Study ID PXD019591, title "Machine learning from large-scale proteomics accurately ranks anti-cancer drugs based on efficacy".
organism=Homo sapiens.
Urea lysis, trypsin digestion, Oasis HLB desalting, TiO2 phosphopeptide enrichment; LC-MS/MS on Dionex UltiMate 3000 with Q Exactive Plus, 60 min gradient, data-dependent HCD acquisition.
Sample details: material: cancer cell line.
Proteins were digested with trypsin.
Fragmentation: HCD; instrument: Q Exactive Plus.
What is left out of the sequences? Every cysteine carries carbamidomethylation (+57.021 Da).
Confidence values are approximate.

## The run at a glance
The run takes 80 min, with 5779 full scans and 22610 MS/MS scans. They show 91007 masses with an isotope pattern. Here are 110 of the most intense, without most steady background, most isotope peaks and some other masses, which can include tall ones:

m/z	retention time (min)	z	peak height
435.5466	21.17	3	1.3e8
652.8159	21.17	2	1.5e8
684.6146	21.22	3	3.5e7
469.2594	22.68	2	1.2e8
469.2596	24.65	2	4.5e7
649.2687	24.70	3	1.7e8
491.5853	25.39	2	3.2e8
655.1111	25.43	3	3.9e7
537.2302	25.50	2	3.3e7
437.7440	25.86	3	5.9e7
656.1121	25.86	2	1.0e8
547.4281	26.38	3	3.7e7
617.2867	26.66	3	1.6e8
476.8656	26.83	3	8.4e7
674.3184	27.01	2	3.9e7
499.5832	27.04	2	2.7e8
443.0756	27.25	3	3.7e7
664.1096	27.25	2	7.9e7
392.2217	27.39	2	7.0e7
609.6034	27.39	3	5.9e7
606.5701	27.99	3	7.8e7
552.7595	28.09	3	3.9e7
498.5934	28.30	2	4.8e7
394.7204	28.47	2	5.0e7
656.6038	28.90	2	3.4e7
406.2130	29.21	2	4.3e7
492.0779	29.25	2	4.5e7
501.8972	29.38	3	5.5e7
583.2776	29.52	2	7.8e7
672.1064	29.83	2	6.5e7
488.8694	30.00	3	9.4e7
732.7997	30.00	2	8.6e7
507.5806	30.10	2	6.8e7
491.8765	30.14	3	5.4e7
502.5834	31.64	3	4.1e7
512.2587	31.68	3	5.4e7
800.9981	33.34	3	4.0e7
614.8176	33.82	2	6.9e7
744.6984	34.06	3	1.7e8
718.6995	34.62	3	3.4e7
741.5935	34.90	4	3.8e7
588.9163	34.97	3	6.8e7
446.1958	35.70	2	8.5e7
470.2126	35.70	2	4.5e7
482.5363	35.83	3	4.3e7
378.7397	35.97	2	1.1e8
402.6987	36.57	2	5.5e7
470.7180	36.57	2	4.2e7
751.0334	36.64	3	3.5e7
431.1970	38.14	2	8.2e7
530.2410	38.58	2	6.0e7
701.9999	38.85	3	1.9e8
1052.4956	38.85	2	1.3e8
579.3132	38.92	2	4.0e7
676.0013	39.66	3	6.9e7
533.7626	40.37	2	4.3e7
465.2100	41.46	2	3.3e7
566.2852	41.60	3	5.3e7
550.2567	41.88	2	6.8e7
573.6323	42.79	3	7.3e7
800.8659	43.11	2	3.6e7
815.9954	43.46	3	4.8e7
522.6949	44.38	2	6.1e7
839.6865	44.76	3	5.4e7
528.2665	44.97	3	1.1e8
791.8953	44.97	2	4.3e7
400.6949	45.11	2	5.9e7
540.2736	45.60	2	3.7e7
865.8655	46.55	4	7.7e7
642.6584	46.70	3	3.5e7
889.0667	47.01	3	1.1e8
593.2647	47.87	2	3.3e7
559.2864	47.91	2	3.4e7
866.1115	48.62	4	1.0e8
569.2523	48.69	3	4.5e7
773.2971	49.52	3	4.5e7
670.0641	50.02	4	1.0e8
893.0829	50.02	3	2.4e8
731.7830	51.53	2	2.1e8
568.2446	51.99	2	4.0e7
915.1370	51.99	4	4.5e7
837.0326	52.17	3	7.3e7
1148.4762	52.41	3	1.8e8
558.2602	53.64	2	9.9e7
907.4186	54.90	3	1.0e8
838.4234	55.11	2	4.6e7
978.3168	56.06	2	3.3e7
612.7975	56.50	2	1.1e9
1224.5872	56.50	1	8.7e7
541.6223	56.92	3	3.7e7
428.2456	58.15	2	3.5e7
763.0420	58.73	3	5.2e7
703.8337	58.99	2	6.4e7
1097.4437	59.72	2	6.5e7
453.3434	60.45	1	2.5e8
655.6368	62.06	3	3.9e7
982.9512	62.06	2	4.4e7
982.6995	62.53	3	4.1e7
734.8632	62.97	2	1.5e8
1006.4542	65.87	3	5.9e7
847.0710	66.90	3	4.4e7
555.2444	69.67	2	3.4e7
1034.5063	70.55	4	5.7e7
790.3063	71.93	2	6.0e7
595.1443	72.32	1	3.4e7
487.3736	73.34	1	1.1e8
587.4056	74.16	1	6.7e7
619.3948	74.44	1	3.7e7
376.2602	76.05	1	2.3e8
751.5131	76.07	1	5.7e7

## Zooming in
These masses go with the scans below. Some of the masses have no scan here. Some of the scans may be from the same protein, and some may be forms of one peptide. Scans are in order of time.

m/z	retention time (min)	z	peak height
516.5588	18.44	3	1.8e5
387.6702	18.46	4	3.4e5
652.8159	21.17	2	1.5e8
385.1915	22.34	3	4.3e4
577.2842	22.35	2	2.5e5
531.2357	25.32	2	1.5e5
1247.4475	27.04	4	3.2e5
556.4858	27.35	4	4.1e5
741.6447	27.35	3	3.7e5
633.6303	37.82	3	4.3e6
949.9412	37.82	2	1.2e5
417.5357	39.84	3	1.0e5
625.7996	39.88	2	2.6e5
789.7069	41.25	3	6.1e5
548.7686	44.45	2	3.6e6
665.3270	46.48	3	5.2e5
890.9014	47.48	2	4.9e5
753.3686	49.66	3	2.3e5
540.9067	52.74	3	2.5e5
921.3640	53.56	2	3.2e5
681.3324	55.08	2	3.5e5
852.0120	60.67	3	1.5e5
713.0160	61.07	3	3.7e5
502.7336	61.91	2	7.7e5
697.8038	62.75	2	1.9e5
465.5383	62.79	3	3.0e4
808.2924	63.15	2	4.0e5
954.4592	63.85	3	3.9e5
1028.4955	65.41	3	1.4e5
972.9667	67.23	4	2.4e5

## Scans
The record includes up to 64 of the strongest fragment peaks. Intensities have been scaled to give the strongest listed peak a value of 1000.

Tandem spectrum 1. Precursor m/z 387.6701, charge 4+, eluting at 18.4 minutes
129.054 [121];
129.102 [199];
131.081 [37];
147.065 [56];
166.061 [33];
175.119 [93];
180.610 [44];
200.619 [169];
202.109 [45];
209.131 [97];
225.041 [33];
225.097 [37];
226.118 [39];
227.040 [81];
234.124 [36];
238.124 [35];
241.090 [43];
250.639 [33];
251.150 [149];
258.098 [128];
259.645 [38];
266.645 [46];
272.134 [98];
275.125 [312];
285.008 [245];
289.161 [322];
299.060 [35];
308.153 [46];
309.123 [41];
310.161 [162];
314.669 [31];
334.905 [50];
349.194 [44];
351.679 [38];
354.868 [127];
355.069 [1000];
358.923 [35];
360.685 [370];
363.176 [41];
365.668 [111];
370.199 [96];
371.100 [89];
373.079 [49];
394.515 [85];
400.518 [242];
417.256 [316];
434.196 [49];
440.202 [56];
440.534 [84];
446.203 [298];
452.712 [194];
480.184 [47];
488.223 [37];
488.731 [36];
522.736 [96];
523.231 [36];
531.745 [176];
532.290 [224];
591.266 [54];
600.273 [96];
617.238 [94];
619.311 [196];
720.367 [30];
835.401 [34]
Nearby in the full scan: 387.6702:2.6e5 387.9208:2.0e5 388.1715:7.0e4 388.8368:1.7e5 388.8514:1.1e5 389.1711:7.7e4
Best match: LHHSAS(+79.97)DTSDKNR [95%]; else LHHS(+79.97)ASDTSDKNR [5%]
These differ only in where the modification sits.
From: Rho GTPase-activating protein 15 (ARHGAP15, Q53QZ3)
Peaks accounted for, taking the likeliest candidate: 175.12 = y1; 200.62 = y3-NH3²⁺; 209.13 = y3²⁺; 225.10 = internal HS; 238.12 = b4²⁺; 251.15 = b2; 266.65 = y4²⁺; 272.13 = y2-NH3; 275.13 = internal HH; 289.16 = y2; 308.15 = b6-H3PO4²⁺; 310.16 = y5²⁺; 351.68 = y6-H2O²⁺; 360.69 = y6²⁺; 363.18 = parent-H3PO4⁴⁺; 365.67 = b7-H3PO4²⁺; 370.20 = b3-H2O; 417.26 = y3; 452.71 = y8-H3PO4²⁺; 488.22 = y9-H3PO4²⁺; 531.75 = y10-H3PO4²⁺; 600.27 = y11-H3PO4²⁺; 619.31 = y5; 720.37 = y6

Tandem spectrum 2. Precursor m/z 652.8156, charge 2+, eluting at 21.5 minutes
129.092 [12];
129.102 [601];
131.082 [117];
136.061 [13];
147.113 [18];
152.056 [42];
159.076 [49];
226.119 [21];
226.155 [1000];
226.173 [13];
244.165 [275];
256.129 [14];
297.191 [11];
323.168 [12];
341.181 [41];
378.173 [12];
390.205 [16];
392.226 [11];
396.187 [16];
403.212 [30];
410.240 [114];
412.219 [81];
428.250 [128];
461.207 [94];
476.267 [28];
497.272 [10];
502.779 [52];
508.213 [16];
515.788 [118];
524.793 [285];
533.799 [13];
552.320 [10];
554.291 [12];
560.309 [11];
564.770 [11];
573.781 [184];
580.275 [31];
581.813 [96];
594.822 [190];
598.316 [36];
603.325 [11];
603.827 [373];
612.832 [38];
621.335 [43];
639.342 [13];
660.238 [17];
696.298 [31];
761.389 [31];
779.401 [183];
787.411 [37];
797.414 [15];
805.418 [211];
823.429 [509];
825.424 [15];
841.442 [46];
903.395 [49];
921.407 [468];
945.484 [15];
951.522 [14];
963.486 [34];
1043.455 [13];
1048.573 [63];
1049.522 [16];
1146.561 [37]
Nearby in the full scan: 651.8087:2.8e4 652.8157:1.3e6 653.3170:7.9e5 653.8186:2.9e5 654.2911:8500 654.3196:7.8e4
Best match: SAPKPQTS(+79.97)PSPK [50%]; else SAPKPQTSPS(+79.97)PK [45%]
These differ only in where the modification sits.
From: Adenylyl cyclase-associated protein 1 (CAP1, Q01518)
Peaks accounted for, taking the likeliest candidate: 129.10 = y1-H2O; 131.08 = a2; 147.11 = y1; 159.08 = b2; 226.12 = internal PQ; 226.16 = y2-H2O; 244.17 = y2; 256.13 = b3; 297.19 = internal APK; 390.21 = b8-H3PO4²⁺; 410.24 = y4-H2O; 412.22 = y8-H3PO4²⁺; 428.25 = y4; 461.21 = y8²⁺; 476.27 = y9-H3PO4²⁺; 497.27 = y5-H3PO4; 524.79 = y10-H3PO4²⁺; 560.31 = y11-H3PO4²⁺; 564.77 = y10-H2O²⁺; 573.78 = y10²⁺; 598.32 = y6-H3PO4; 603.83 = parent-H3PO4²⁺; 696.30 = y6; 779.40 = b8-H3PO4; 823.43 = y8-H3PO4; 903.40 = y8-H2O; 921.41 = y8; 951.52 = y9-H3PO4; 963.49 = b10-H3PO4; 1043.46 = b10-H2O; 1048.57 = y10-H3PO4; 1146.56 = y10

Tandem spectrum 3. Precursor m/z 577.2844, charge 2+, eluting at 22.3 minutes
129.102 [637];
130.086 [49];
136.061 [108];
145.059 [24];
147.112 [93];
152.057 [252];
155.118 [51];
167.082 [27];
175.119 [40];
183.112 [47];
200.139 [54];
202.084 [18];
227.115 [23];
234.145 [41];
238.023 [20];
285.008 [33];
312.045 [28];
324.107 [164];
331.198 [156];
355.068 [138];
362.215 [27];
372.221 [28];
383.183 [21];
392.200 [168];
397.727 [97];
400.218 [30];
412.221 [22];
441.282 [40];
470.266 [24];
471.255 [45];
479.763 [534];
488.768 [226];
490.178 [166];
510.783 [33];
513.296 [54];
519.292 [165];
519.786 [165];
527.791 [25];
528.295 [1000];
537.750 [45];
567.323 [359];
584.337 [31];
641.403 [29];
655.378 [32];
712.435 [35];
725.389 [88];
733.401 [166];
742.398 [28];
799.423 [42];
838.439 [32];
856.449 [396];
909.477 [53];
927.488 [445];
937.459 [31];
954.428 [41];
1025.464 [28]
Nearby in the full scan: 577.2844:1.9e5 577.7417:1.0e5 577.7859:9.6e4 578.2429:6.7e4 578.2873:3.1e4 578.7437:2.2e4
Best match: KAGGSAALS(+79.97)PSK [99%]
From: Histone H1.10 (H1-10, Q92522)
Peaks accounted for: 129.10 = y1-H2O; 130.09 = y1-NH3; 145.06 = internal GS; 147.11 = y1; 183.11 = b2-NH3; 200.14 = b2; 202.08 = internal GGS; 234.15 = y2; 331.20 = y3; 400.22 = y4-H3PO4; 528.30 = parent-H3PO4²⁺; 584.34 = y6-H3PO4; 655.38 = y7-H3PO4; 725.39 = b9-H3PO4; 799.42 = y9-H3PO4; 856.45 = y10-H3PO4; 909.48 = b11-H3PO4; 927.49 = y11-H3PO4; 954.43 = y10; 1025.46 = y11

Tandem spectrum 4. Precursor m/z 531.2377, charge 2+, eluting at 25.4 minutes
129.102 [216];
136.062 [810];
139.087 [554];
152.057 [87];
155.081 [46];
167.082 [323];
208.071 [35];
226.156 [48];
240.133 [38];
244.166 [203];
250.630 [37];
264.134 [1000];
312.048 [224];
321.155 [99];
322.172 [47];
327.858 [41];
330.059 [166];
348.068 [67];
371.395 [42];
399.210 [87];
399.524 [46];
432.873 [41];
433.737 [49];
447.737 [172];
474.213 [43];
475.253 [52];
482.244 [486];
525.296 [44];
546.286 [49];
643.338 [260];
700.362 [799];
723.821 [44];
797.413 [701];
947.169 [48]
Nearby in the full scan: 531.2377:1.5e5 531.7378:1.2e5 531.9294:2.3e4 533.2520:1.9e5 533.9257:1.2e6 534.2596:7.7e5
Best match: S(+79.97)PPGPAGSSPK [99%]
From: Zinc finger protein 408 (ZNF408, Q9H9D4)
Peaks accounted for: 129.10 = y1-H2O; 155.08 = internal PG; 167.08 = b2-H3PO4; 226.16 = y2-H2O; 244.17 = y2; 264.13 = b3-H3PO4; 321.16 = b4-H3PO4; 322.17 = y7²⁺; 399.21 = y9²⁺; 447.74 = y10²⁺; 475.25 = y5; 482.24 = parent-H3PO4²⁺; 546.29 = y6; 643.34 = y7; 700.36 = y8; 797.41 = y9

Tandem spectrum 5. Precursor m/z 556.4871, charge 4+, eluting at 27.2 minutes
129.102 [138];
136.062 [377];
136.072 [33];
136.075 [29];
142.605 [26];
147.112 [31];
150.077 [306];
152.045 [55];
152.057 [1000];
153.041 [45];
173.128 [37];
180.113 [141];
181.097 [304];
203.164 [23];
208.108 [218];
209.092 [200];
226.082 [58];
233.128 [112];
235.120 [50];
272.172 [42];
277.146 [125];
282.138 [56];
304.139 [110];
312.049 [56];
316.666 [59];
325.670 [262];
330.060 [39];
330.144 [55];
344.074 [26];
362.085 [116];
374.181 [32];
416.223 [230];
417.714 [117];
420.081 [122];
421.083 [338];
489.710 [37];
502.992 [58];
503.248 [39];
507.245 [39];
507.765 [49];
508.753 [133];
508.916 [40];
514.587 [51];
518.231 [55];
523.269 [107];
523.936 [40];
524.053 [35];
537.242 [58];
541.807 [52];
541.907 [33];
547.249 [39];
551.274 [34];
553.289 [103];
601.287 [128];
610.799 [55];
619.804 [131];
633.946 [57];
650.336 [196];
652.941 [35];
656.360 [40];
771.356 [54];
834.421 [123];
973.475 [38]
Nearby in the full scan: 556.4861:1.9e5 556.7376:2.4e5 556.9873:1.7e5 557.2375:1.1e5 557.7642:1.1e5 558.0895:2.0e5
Best match: QPPYS(+79.97)PHHS(+79.97)PTPSPHGSPR [40%]; else QPPYS(+79.97)PHHSPT(+79.97)PSPHGSPR [40%]
These differ only in where the modification sits.
From: Nuclear factor of activated T-cells, cytoplasmic 1 (NFATC1, O95644), if the peptide is right
Peaks accounted for, taking the likeliest candidate: 136.08 = imm(Y); 208.11 = b2-H2O; 209.09 = b2-NH3; 272.17 = y2; 277.15 = y5²⁺; 316.67 = y6-H2O²⁺; 325.67 = y6²⁺; 416.22 = y4; 417.71 = y8²⁺; 551.27 = y11-H3PO4²⁺; 553.29 = y5; 619.80 = y12-H3PO4²⁺; 650.34 = y6; 834.42 = y8

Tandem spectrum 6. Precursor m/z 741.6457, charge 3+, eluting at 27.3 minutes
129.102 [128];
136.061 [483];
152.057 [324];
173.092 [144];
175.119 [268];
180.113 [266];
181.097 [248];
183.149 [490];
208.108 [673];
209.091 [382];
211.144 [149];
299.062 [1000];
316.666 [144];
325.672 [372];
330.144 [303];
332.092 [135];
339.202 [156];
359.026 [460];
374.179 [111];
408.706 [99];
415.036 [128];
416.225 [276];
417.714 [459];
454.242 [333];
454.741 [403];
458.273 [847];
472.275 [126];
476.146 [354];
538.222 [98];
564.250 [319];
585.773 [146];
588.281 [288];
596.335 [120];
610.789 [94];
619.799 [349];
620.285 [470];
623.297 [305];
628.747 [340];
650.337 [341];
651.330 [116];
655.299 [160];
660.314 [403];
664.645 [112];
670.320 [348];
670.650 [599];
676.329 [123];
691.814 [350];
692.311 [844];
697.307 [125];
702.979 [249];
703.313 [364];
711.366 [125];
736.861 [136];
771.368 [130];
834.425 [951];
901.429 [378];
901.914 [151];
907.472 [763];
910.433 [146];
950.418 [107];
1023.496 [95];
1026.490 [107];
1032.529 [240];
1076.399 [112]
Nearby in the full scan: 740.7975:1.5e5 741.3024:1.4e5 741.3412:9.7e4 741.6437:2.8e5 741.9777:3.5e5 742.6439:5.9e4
Best match: QPPYS(+79.97)PHHS(+79.97)PTPSPHGSPR [85%]
From: Nuclear factor of activated T-cells, cytoplasmic 1 (NFATC1, O95644)
Peaks accounted for: 175.12 = y1; 208.11 = b2-H2O; 209.09 = b2-NH3; 316.67 = y6-H2O²⁺; 325.67 = y6²⁺; 408.71 = y8-H2O²⁺; 416.23 = y4; 417.71 = y8²⁺; 619.80 = y12-H3PO4²⁺; 650.34 = y6; 736.86 = y14-H3PO4²⁺; 834.43 = y8; 950.42 = y17-H3PO4²⁺; 1032.53 = y10

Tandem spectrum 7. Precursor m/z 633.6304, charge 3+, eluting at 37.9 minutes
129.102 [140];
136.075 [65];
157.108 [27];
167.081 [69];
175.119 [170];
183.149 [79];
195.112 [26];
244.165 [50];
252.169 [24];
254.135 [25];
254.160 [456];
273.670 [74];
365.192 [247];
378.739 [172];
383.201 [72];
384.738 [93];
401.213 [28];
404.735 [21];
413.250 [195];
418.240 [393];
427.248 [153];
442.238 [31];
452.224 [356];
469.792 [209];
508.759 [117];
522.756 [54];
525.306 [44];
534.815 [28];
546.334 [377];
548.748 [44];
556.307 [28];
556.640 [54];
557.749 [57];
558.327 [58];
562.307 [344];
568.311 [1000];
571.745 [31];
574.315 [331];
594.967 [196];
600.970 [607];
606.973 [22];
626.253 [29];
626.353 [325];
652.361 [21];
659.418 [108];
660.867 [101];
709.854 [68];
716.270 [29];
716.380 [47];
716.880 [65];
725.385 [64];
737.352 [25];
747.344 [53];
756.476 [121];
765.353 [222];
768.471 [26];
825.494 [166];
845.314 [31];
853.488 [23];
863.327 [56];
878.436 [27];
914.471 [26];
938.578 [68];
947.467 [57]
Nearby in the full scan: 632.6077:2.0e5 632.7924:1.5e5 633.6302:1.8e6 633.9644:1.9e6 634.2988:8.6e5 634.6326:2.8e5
Best match: RPES(+79.97)PSEIS(+79.97)PIKGSVR [99%]
From: Wings apart-like protein homolog (WAPL, Q7Z5K2)
Peaks accounted for: 157.11 = y1-H2O; 175.12 = y1; 254.16 = b2; 273.67 = y5²⁺; 365.19 = b3-H2O; 378.74 = y7²⁺; 383.20 = b3; 401.21 = y4-NH3; 413.25 = y8-H3PO4²⁺; 418.24 = y4; 452.22 = b4-H3PO4; 469.79 = y9-H3PO4²⁺; 546.33 = y5; 571.75 = b10-H3PO4²⁺; 600.97 = parent-H3PO4³⁺; 626.35 = y12-H3PO4²⁺; 659.42 = y6; 709.85 = y13-H3PO4²⁺; 716.27 = b6-H2O; 756.48 = y7; 765.35 = b7-H3PO4; 825.49 = y8-H3PO4; 845.31 = b7-H2O; 863.33 = b7; 878.44 = b8-H3PO4; 938.58 = y9-H3PO4

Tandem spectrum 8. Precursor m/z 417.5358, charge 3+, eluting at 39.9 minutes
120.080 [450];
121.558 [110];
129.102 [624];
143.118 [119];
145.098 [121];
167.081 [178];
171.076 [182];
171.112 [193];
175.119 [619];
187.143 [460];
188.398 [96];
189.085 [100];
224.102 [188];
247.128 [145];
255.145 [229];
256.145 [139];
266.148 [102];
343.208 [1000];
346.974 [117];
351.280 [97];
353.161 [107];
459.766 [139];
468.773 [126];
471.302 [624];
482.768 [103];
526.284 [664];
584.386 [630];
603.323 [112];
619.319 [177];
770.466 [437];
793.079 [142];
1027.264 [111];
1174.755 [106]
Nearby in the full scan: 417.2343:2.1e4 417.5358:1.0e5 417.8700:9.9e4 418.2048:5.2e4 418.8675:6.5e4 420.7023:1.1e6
Best match: TDS(+79.97)PWIKPAR [99%]
From: Histone-lysine N-methyltransferase EHMT1 (EHMT1, Q9H9B1)
Peaks accounted for: 175.12 = y1; 189.09 = a2; 343.21 = y3; 468.77 = y8-H3PO4²⁺; 471.30 = y4; 526.28 = y9-H3PO4²⁺; 584.39 = y5; 770.47 = y6

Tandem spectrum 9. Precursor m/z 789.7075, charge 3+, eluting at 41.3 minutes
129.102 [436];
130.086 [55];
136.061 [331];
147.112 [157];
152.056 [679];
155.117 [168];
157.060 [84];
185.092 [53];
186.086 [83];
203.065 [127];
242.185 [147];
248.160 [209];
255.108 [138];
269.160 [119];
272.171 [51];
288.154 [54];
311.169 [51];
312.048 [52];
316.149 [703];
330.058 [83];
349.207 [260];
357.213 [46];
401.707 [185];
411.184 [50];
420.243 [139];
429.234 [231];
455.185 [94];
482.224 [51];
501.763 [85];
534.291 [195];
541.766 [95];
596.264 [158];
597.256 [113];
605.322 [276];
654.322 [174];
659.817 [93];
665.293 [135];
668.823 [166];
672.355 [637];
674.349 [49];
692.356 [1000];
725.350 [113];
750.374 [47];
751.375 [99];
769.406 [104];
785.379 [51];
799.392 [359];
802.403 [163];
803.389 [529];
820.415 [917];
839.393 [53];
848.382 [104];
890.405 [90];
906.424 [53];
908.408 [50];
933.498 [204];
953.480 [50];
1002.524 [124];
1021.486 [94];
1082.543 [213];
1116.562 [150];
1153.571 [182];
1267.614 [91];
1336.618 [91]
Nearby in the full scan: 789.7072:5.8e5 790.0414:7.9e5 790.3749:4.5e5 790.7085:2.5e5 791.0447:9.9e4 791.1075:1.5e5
Best match: SDILKDPPSEANS(+79.97)IQSANATTK [99%]
From: RING1 and YY1-binding protein (RYBP, Q8N488)
Peaks accounted for: 129.10 = y1-H2O; 130.09 = y1-NH3; 147.11 = y1; 185.09 = internal PS; 186.09 = internal AN; 203.07 = b2; 242.19 = internal LK; 248.16 = y2; 288.15 = a3; 316.15 = b3; 349.21 = y3; 357.21 = internal LKD; 401.71 = y8-H2O²⁺; 411.18 = internal PPSE; 420.24 = y4; 429.23 = b4; 482.22 = internal PPSEA; 501.76 = y10-H3PO4²⁺; 534.29 = y5; 541.77 = b10²⁺; 596.26 = internal PPSEAN; 605.32 = y6; 668.82 = b13-H3PO4²⁺; 672.36 = b6; 674.35 = y7-H2O; 692.36 = y7; 769.41 = b7; 799.39 = y16-H3PO4²⁺; 802.40 = y8-H2O; 803.39 = y8-NH3; 820.42 = y8; 848.38 = y16²⁺; 908.41 = b17-H2O²⁺; 933.50 = y9; 1002.52 = y10-H3PO4; 1082.54 = b10; 1116.56 = y11-H3PO4; 1153.57 = b11; 1267.61 = b12

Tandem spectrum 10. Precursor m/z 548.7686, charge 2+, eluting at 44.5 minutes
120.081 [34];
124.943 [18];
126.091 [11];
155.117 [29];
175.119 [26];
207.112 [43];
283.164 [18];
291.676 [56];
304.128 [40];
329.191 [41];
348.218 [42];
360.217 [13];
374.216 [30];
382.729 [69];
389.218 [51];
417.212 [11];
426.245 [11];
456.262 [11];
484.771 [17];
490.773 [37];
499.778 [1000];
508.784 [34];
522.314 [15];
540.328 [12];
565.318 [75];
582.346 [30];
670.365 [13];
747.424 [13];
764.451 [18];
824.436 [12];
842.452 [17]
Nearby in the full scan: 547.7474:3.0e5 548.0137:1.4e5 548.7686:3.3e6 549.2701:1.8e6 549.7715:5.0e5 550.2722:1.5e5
Best match: SFS(+79.97)LPRPGR [99%]
From: RAS guanyl-releasing protein 2 (RASGRP2, Q7LDG7)
Peaks accounted for: 120.08 = imm(F); 175.12 = y1; 207.11 = a2; 283.16 = y5-NH3²⁺; 291.68 = y5²⁺; 304.13 = b3-H3PO4; 329.19 = y3; 348.22 = y6²⁺; 382.73 = y7-H3PO4²⁺; 417.21 = b4-H3PO4; 456.26 = y8-H3PO4²⁺; 499.78 = parent-H3PO4²⁺; 565.32 = y5-NH3; 582.35 = y5; 670.37 = b6-H3PO4; 764.45 = y7-H3PO4; 824.44 = b8-H3PO4

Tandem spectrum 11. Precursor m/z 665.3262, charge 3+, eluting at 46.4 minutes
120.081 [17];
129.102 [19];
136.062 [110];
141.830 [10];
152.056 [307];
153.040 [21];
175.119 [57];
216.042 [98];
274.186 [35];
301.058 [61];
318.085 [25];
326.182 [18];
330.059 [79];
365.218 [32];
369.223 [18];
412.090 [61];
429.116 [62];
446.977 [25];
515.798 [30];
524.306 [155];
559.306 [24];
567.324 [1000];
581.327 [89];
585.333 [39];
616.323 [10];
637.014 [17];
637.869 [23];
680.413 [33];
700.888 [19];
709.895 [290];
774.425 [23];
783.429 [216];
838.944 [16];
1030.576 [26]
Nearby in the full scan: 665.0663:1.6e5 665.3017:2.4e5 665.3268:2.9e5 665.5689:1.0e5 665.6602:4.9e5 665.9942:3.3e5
Best match: Y(+79.97)GQFSGLNPGGRPITPPR [98%]
From: Serine/threonine-protein phosphatase PP1-alpha catalytic subunit (PPP1CA, P62136)
Peaks accounted for: 120.08 = imm(F); 175.12 = y1; 216.04 = a1; 301.06 = b2; 369.22 = y3; 412.09 = b3-NH3; 429.12 = b3; 515.80 = y10-NH3²⁺; 524.31 = y10²⁺; 581.33 = y11²⁺; 637.87 = y12²⁺; 680.41 = y6; 700.89 = y14-H2O²⁺; 709.90 = y14²⁺; 774.43 = y15-H2O²⁺; 783.43 = y15²⁺; 838.94 = y16-NH3²⁺; 1030.58 = y10-NH3

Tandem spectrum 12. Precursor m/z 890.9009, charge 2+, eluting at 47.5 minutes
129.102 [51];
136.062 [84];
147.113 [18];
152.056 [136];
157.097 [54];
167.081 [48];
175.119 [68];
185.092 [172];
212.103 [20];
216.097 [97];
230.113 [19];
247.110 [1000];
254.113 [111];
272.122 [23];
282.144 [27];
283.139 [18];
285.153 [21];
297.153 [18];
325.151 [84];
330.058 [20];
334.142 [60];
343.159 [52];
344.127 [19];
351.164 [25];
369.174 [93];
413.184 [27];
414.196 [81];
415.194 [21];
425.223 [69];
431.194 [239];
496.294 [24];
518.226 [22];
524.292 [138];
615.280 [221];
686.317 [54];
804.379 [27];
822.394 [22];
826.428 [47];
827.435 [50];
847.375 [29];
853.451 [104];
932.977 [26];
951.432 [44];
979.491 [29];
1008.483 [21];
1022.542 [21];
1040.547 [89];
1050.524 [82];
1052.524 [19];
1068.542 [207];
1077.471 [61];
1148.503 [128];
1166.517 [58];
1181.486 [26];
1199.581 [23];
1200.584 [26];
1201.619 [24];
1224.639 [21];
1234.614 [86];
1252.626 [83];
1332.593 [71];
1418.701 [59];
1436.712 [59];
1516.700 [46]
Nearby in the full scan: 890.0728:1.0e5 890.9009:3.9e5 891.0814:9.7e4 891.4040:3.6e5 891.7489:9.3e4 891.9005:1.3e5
Best match: RAQS(+79.97)VSLEGSAPSPSPM [98%]
From: RAS guanyl-releasing protein 2 (RASGRP2, Q7LDG7)
Peaks accounted for: 157.10 = internal PS-CO; 167.08 = internal PS-H2O; 185.09 = internal PS; 216.10 = internal GSA; 247.11 = y2; 254.11 = internal SPS-H2O; 272.12 = internal SPS; 282.14 = internal PSP; 334.14 = y3; 343.16 = internal SAPS; 369.17 = internal PSPS; 413.18 = y4-H2O; 425.22 = b4-H3PO4; 431.19 = y4; 518.23 = y5; 524.29 = b5-H3PO4; 615.28 = y6; 686.32 = y7; 804.38 = b7-H2O; 853.45 = b8-H3PO4; 951.43 = b8; 1068.54 = b11-H3PO4; 1077.47 = b10-H2O; 1148.50 = b11-H2O; 1166.52 = b11; 1252.63 = b13-H3PO4; 1332.59 = b13-H2O; 1436.71 = b15-H3PO4

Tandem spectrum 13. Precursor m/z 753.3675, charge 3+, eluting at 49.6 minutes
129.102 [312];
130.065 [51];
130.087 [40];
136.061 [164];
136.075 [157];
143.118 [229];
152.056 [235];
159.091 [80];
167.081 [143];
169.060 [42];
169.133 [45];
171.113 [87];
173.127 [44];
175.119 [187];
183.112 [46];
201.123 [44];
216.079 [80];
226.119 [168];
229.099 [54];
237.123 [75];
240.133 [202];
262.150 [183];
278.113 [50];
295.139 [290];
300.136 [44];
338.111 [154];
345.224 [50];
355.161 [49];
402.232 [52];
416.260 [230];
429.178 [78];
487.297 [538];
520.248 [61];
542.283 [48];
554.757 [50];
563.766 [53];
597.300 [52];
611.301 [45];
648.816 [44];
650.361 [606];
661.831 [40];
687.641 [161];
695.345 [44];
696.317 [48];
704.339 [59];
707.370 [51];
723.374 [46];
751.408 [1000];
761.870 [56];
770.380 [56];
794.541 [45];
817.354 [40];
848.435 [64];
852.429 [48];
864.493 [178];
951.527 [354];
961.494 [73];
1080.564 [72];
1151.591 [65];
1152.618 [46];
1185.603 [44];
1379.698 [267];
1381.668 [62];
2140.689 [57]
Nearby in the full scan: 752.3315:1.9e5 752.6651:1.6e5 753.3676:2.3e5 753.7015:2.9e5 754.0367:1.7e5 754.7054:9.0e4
Best match: AVS(+79.97)PQSTKPMAESITYAAVAR [99%]
From: Leukocyte-associated immunoglobulin-like receptor 1 (LAIR1, Q6GTX8)
Peaks accounted for: 136.08 = imm(Y); 143.12 = a2; 171.11 = b2; 173.13 = internal SI-CO; 175.12 = y1; 183.11 = internal SI-H2O; 201.12 = internal SI; 226.12 = internal PQ; 229.10 = internal PM; 240.13 = b3-H3PO4; 300.14 = internal PMA; 338.11 = b3; 345.22 = y3; 416.26 = y4; 429.18 = internal PMAE; 487.30 = y5; 648.82 = b13-H3PO4²⁺; 650.36 = y6; 751.41 = y7; 848.44 = y16²⁺; 864.49 = y8; 951.53 = y9; 1080.56 = y10; 1379.70 = y13

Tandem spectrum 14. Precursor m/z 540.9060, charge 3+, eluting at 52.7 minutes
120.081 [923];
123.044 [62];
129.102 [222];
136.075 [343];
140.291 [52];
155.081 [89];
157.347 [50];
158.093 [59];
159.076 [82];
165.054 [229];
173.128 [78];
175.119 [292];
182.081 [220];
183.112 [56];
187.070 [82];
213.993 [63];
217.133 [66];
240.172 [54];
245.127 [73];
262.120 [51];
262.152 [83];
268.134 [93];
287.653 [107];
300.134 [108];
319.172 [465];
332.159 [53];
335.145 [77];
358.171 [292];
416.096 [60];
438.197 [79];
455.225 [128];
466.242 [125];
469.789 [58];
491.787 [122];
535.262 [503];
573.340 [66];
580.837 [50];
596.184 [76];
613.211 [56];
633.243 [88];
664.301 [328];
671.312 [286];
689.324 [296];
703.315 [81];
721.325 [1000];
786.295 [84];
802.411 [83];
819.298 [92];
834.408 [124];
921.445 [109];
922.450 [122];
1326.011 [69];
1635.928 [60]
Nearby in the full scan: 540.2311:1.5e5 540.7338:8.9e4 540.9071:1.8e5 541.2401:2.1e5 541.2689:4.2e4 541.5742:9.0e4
Best match: KDNPFSLGES(+79.97)FGSR [99%]
From: ADP-ribosylation factor GTPase-activating protein 2 (ARFGAP2, Q8N6H7)
Peaks accounted for: 120.08 = imm(F); 158.09 = y1-NH3; 159.08 = internal GE-CO; 175.12 = y1; 187.07 = internal GE; 245.13 = y2-NH3; 262.15 = y2; 268.13 = y5-H3PO4²⁺; 319.17 = y3; 332.16 = internal PFS; 358.17 = b3; 438.20 = b4-NH3; 455.23 = b4; 466.24 = y4; 535.26 = y5-H3PO4; 633.24 = y5; 664.30 = y6-H3PO4; 671.31 = b6-H2O; 689.32 = b6; 721.33 = y7-H3PO4; 802.41 = b7; 819.30 = y7; 834.41 = y8-H3PO4; 921.45 = y9-H3PO4; 922.45 = y9-H3PO4+i

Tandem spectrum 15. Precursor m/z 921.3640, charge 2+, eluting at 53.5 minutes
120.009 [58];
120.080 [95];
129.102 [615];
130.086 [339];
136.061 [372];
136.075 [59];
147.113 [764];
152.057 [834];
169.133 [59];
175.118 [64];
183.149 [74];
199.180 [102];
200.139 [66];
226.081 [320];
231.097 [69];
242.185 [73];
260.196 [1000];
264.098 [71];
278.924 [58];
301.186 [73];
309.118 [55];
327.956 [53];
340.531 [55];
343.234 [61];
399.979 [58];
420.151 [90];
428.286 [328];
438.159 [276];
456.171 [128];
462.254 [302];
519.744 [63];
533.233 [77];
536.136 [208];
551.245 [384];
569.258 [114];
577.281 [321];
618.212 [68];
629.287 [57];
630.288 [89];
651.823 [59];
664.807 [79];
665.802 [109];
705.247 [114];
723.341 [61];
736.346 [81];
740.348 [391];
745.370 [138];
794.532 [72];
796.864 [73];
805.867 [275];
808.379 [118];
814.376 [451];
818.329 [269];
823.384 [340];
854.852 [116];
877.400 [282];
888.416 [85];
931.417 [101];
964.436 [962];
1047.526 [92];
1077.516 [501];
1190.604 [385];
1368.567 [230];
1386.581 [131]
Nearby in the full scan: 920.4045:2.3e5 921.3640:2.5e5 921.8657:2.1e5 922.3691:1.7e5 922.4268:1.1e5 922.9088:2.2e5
Best match: S(+79.97)SS(+79.97)TELLSHYDSDIK [35%]; else SS(+79.97)S(+79.97)TELLSHYDSDIK [25%]; else S(+79.97)SST(+79.97)ELLSHYDSDIK [10%]; else S(+79.97)S(+79.97)STELLSHYDSDIK [10%]
These differ only in where the modification sits.
From: Rho GTPase-activating protein 15 (ARHGAP15, Q53QZ3)
Peaks accounted for, taking the likeliest candidate: 129.10 = y1-H2O; 130.09 = y1-NH3; 136.08 = imm(Y); 147.11 = y1; 231.10 = internal TE; 242.19 = y2-H2O; 260.20 = y2; 462.25 = y4; 577.28 = y5; 740.35 = y6; 745.37 = y13-H3PO4²⁺; 877.40 = y7; 964.44 = y8; 1077.52 = y9; 1190.60 = y10

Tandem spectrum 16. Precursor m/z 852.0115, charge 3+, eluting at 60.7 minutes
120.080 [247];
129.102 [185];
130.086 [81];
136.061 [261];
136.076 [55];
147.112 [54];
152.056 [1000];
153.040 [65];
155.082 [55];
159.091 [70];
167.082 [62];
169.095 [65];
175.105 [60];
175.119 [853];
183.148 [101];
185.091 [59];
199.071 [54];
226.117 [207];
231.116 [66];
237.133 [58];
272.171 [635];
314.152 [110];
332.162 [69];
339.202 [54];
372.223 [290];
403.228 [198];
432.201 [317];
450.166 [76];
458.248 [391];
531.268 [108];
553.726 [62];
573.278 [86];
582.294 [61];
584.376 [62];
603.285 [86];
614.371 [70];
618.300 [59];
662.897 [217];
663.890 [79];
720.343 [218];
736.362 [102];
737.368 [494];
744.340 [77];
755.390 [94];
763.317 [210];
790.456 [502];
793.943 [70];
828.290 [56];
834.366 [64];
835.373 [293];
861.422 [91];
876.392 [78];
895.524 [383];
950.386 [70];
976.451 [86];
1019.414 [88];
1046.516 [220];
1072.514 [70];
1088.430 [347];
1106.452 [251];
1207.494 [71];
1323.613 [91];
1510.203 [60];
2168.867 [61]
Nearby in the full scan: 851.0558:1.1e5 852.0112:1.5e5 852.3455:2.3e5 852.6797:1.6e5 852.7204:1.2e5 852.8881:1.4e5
Best match: FFHVSSGVDGDTTSS(+79.97)DDFDWPR [85%]; else FFHVSSGVDGDTTS(+79.97)SDDFDWPR [15%]
These differ only in where the modification sits.
From: Autophagy-related protein 2 homolog B (ATG2B, Q96BY7)
Peaks accounted for, taking the likeliest candidate: 120.08 = imm(F); 159.09 = imm(W); 175.12 = y1; 272.17 = y2; 432.20 = b3; 458.25 = y3; 531.27 = b4; 553.73 = y9-H3PO4²⁺; 573.28 = y4; 618.30 = b5; 720.34 = y5; 744.34 = b7-H2O; 835.37 = y6; 861.42 = b8; 950.39 = y7; 976.45 = b9; 1019.41 = y8-H3PO4; 1106.45 = y9-H3PO4; 1207.49 = y10-H3PO4

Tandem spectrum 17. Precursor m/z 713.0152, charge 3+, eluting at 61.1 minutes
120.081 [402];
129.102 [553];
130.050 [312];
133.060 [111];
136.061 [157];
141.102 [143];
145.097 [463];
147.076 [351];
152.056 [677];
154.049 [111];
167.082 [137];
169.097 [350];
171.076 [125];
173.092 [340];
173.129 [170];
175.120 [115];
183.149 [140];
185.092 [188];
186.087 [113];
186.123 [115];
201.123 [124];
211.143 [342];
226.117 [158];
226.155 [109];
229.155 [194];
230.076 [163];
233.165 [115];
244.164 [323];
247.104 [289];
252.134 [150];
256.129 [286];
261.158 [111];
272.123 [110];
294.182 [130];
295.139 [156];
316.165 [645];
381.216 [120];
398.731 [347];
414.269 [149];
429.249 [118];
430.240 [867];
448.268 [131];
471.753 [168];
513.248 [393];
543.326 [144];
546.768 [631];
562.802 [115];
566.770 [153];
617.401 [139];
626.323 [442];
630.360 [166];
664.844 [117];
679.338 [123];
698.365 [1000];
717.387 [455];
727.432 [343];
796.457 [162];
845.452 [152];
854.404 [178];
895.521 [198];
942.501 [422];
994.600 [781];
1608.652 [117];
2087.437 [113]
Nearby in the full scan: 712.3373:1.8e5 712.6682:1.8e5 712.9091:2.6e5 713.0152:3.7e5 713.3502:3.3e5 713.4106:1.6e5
Best match: GGTPAFLPSSLS(+79.97)PQSSLPASR [75%]; else GGTPAFLPSS(+79.97)LSPQSSLPASR [5%]
These differ only in where the modification sits.
From: PDZ and LIM domain protein 2 (PDLIM2, Q96JY6)
Peaks accounted for, taking the likeliest candidate: 120.08 = imm(F); 175.12 = y1; 256.13 = internal GTP; 272.12 = internal PSS; 295.14 = b4-H2O; 316.17 = y3-NH3; 429.25 = internal PAFL; 430.24 = y4; 471.75 = y9²⁺; 513.25 = b6-H2O; 543.33 = y5; 562.80 = y11-H3PO4²⁺; 626.32 = b7-H2O; 630.36 = y6; 698.37 = y14-H3PO4²⁺; 717.39 = y7; 845.45 = y8; 942.50 = y9

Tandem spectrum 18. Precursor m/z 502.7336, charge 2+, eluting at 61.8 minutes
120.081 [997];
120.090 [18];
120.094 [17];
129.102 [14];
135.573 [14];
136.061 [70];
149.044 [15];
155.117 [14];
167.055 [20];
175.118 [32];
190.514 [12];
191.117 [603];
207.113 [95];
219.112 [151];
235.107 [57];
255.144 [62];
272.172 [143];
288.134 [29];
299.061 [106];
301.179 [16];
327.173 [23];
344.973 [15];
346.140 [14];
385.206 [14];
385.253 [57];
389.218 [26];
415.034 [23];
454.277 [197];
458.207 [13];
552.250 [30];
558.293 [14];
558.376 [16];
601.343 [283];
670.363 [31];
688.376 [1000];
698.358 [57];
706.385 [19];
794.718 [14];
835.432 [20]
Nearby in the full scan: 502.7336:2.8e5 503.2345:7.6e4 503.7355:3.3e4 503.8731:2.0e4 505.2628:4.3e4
Best match: AFSFS(+79.97)LPR [99%]
From: RAS guanyl-releasing protein 2 (RASGRP2, Q7LDG7)
Peaks accounted for: 120.08 = imm(F); 175.12 = y1; 191.12 = a2; 207.11 = internal FS-CO; 219.11 = b2; 235.11 = internal FS; 255.14 = y2-NH3; 272.17 = y2; 288.13 = b3-H2O; 301.18 = y5-H3PO4²⁺; 385.25 = y3; 454.28 = y4-H3PO4; 458.21 = y7-H2O²⁺; 552.25 = y4; 601.34 = y5-H3PO4; 688.38 = y6-H3PO4; 835.43 = y7-H3PO4

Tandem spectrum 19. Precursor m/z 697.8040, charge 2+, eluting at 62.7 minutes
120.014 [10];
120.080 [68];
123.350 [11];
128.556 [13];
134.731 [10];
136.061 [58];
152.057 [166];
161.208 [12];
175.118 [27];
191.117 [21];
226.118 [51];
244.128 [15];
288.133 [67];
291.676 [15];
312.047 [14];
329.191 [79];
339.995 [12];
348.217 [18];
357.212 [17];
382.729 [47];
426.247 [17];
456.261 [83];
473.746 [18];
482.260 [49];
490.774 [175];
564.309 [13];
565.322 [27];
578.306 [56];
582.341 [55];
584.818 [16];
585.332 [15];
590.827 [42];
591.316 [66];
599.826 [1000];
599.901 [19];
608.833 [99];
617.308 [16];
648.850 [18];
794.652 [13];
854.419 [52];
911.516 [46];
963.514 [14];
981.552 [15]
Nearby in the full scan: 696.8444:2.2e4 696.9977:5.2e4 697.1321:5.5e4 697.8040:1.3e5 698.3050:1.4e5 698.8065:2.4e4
Compared with scan 10, this peptide measures about 298.07 Da heavier. Recurring here: scan 10's y1, y3, y5, y5²⁺ and y6²⁺.
Best match: AFS(+79.97)FS(+79.97)LPRPGR [99%]
From: RAS guanyl-releasing protein 2 (RASGRP2, Q7LDG7)
Peaks accounted for: 120.08 = imm(F); 175.12 = y1; 191.12 = a2; 288.13 = b3-H3PO4; 291.68 = y5²⁺; 329.19 = y3; 348.22 = y6²⁺; 382.73 = y7-H3PO4²⁺; 456.26 = y8-H3PO4²⁺; 565.32 = y5-NH3; 582.34 = y5; 911.52 = y8-H3PO4

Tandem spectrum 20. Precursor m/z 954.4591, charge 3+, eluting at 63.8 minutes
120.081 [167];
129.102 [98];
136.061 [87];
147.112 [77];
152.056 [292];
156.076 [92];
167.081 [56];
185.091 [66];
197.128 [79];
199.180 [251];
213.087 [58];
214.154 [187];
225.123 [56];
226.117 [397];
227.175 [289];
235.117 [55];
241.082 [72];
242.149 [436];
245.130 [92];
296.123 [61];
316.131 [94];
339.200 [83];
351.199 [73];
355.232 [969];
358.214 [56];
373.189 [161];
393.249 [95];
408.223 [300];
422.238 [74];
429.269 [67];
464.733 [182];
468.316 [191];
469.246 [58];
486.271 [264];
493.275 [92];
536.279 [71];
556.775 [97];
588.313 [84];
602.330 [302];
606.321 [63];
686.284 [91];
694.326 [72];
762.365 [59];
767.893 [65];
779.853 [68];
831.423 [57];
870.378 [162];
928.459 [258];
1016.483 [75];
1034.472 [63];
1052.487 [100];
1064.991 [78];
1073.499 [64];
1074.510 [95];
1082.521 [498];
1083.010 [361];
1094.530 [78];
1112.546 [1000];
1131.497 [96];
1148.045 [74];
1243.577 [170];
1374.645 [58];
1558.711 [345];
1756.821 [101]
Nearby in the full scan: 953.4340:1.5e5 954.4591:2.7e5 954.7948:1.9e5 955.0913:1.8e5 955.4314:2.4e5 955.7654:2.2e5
Best match: ILQLMPQLS(+79.97)PTPSMMPSPNSHAAGFK as its M+1 isotope [80%]; else ILQLMPQLSPT(+79.97)PSMMPSPNSHAAGFK as its M+1 isotope [15%]
These differ only in where the modification sits.
From: Transcription factor 20 (TCF20, Q9UGU0)
Peaks accounted for, taking the likeliest candidate: 120.08 = imm(F); 129.10 = y1-H2O; 147.11 = y1; 167.08 = internal PS-H2O; 185.09 = internal PS; 199.18 = a2; 214.15 = internal LQ-CO; 226.12 = internal PQ; 227.18 = b2; 242.15 = internal LQ; 245.13 = internal LM; 316.13 = internal PSM; 339.20 = internal PQL; 351.20 = y3; 355.23 = b3; 373.19 = internal QLM; 422.24 = y4; 464.73 = y9²⁺; 468.32 = b4; 486.27 = internal LQLM; 493.28 = y5; 556.78 = y11²⁺; 779.85 = y15²⁺; 928.46 = y9; 1082.52 = y21-H3PO4²⁺; 1094.53 = y11-H2O; 1112.55 = y11; 1131.50 = y21²⁺; 1148.05 = y22-H3PO4²⁺; 1243.58 = y12; 1558.71 = y15; 1756.82 = y17

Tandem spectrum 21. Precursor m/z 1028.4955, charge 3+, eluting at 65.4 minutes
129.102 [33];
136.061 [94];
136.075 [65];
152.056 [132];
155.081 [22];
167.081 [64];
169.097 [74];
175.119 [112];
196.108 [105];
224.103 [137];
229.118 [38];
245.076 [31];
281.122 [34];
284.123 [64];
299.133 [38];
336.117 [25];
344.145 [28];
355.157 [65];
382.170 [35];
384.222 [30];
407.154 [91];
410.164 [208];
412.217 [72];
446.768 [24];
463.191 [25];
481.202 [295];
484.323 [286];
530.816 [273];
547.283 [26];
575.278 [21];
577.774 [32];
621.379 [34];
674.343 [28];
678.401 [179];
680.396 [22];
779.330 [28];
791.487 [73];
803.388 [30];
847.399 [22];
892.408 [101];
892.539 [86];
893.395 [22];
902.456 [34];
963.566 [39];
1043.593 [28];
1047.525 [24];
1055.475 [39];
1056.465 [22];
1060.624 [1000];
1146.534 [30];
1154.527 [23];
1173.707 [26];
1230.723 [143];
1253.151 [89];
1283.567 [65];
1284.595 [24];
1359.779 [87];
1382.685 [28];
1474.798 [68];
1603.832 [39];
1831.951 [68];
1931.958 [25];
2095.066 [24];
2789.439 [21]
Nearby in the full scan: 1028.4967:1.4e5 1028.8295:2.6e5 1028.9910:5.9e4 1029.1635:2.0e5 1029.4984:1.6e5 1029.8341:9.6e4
Best match: GS(+79.97)PGEAPSNIYVEVEDEGLPATLGHPVLR [98%]
From: SH2 domain-containing protein 2A (SH2D2A, Q9NP31)
Peaks accounted for: 136.08 = imm(Y); 155.08 = internal PG; 169.10 = internal AP; 175.12 = y1; 224.10 = b3-H3PO4; 229.12 = internal VE; 245.08 = internal ED; 281.12 = b4-H3PO4; 284.12 = internal PGE; 299.13 = internal PSN; 344.15 = internal VED; 410.16 = b5-H3PO4; 412.22 = internal PSNI; 446.77 = y8²⁺; 481.20 = b6-H3PO4; 484.32 = y4; 530.82 = y10²⁺; 575.28 = internal PSNIY; 621.38 = y5; 678.40 = y6; 680.40 = y13²⁺; 779.33 = b9-H3PO4; 791.49 = y7; 892.41 = b10-H3PO4; 892.54 = y8; 963.57 = y9; 1043.59 = y10-NH3; 1055.48 = b11-H3PO4; 1060.62 = y10; 1173.71 = y11; 1230.72 = y12; 1253.15 = y23²⁺; 1359.78 = y13; 1474.80 = y14; 1603.83 = y15; 1831.95 = y17

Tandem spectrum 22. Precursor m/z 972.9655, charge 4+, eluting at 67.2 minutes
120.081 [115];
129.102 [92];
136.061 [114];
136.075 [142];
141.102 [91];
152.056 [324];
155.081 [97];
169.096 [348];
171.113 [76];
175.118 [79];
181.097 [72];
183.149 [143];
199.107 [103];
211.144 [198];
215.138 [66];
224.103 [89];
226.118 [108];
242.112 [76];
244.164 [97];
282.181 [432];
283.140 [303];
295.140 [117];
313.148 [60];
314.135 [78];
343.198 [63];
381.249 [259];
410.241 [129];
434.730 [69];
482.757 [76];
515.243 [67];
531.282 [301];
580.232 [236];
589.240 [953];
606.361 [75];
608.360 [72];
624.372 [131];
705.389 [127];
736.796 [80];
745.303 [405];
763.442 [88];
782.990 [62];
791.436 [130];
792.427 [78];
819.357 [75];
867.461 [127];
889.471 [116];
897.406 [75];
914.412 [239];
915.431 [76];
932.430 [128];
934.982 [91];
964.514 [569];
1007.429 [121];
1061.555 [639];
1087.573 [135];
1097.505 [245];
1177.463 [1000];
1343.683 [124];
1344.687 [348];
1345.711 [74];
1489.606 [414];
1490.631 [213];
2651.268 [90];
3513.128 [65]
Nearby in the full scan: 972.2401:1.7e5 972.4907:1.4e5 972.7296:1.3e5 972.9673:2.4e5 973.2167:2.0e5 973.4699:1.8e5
Best match: ENSGSSSIGIPIAVPTPSPPTIGPAAPGSAPGSQY(+79.97)GTMTR as its M+1 isotope [60%]
From: a variant or close relative of Abl interactor 1 (ABI1, Q8IZP0), if the peptide is right
Peaks accounted for: 136.08 = imm(Y); 175.12 = y1; 224.10 = internal PGS-H2O; 226.12 = internal GPA; 242.11 = internal PGS; 282.18 = internal PIA; 283.14 = y5²⁺; 313.15 = internal APGS; 381.25 = internal IGIP; 580.23 = y10-H2O²⁺; 589.24 = y10²⁺; 736.80 = y14-NH3²⁺; 745.30 = y14²⁺; 819.36 = b9; 914.41 = b10-H2O; 932.43 = b10; 1097.51 = y22²⁺; 1177.46 = y10; 1489.61 = y14

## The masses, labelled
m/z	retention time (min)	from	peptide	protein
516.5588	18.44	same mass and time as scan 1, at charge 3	LHHSAS(+79.97)DTSDKNR (site uncertain)	ARHGAP15
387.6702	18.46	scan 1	LHHSAS(+79.97)DTSDKNR (site uncertain)	ARHGAP15
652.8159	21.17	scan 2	SAPKPQTS(+79.97)PSPK (site uncertain)	CAP1
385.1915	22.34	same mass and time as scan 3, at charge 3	KAGGSAALS(+79.97)PSK	H1-10
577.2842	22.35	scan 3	KAGGSAALS(+79.97)PSK	H1-10
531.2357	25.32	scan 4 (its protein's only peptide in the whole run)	S(+79.97)PPGPAGSSPK	ZNF408 (rests on one peptide)
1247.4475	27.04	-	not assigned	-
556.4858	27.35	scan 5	QPPYS(+79.97)PHHS(+79.97)PTPSPHGSPR (only a guess)	NFATC1, if the peptide is right
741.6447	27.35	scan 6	QPPYS(+79.97)PHHS(+79.97)PTPSPHGSPR	NFATC1
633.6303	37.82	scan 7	RPES(+79.97)PSEIS(+79.97)PIKGSVR	WAPL
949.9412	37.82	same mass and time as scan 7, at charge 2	RPES(+79.97)PSEIS(+79.97)PIKGSVR	WAPL
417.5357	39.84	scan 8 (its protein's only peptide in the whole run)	TDS(+79.97)PWIKPAR	EHMT1 (rests on one peptide)
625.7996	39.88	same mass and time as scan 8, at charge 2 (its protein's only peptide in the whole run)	TDS(+79.97)PWIKPAR	EHMT1 (rests on one peptide)
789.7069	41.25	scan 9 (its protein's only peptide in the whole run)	SDILKDPPSEANS(+79.97)IQSANATTK	RYBP (rests on one peptide)
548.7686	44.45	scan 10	SFS(+79.97)LPRPGR	RASGRP2
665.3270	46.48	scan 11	Y(+79.97)GQFSGLNPGGRPITPPR	PPP1CA
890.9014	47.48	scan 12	RAQS(+79.97)VSLEGSAPSPSPM	RASGRP2
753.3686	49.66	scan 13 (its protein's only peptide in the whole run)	AVS(+79.97)PQSTKPMAESITYAAVAR	LAIR1 (rests on one peptide)
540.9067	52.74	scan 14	KDNPFSLGES(+79.97)FGSR	ARFGAP2
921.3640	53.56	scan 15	S(+79.97)SS(+79.97)TELLSHYDSDIK (site uncertain)	ARHGAP15
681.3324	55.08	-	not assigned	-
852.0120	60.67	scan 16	FFHVSSGVDGDTTSS(+79.97)DDFDWPR (site uncertain)	ATG2B
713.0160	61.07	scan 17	GGTPAFLPSSLS(+79.97)PQSSLPASR (site uncertain)	PDLIM2
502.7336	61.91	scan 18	AFSFS(+79.97)LPR	RASGRP2
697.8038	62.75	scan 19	AFS(+79.97)FS(+79.97)LPRPGR	RASGRP2
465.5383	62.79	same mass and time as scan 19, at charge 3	AFS(+79.97)FS(+79.97)LPRPGR	RASGRP2
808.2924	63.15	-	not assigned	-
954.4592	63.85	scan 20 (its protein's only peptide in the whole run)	ILQLMPQLS(+79.97)PTPSMMPSPNSHAAGFK as its M+1 isotope (site uncertain)	TCF20 (rests on one peptide)
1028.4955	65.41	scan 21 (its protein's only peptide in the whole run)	GS(+79.97)PGEAPSNIYVEVEDEGLPATLGHPVLR	SH2D2A (rests on one peptide)
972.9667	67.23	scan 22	ENSGSSSIGIPIAVPTPSPPTIGPAAPGSAPGSQY(+79.97)GTMTR as its M+1 isotope (uncertain)	a variant or close relative of ABI1, if the peptide is right

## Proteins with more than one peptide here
- Scans 1 and 15: 2 peptides of Rho GTPase-activating protein 15 (ARHGAP15, Q53QZ3). These scans cover residues 210-224 and 238-250 of its 475 residues.
- Scans 10, 12, 18 and 19: 4 peptides of RAS guanyl-releasing protein 2 (RASGRP2, Q7LDG7). These scans cover residues 551-567 and 574-584 of its 609 residues.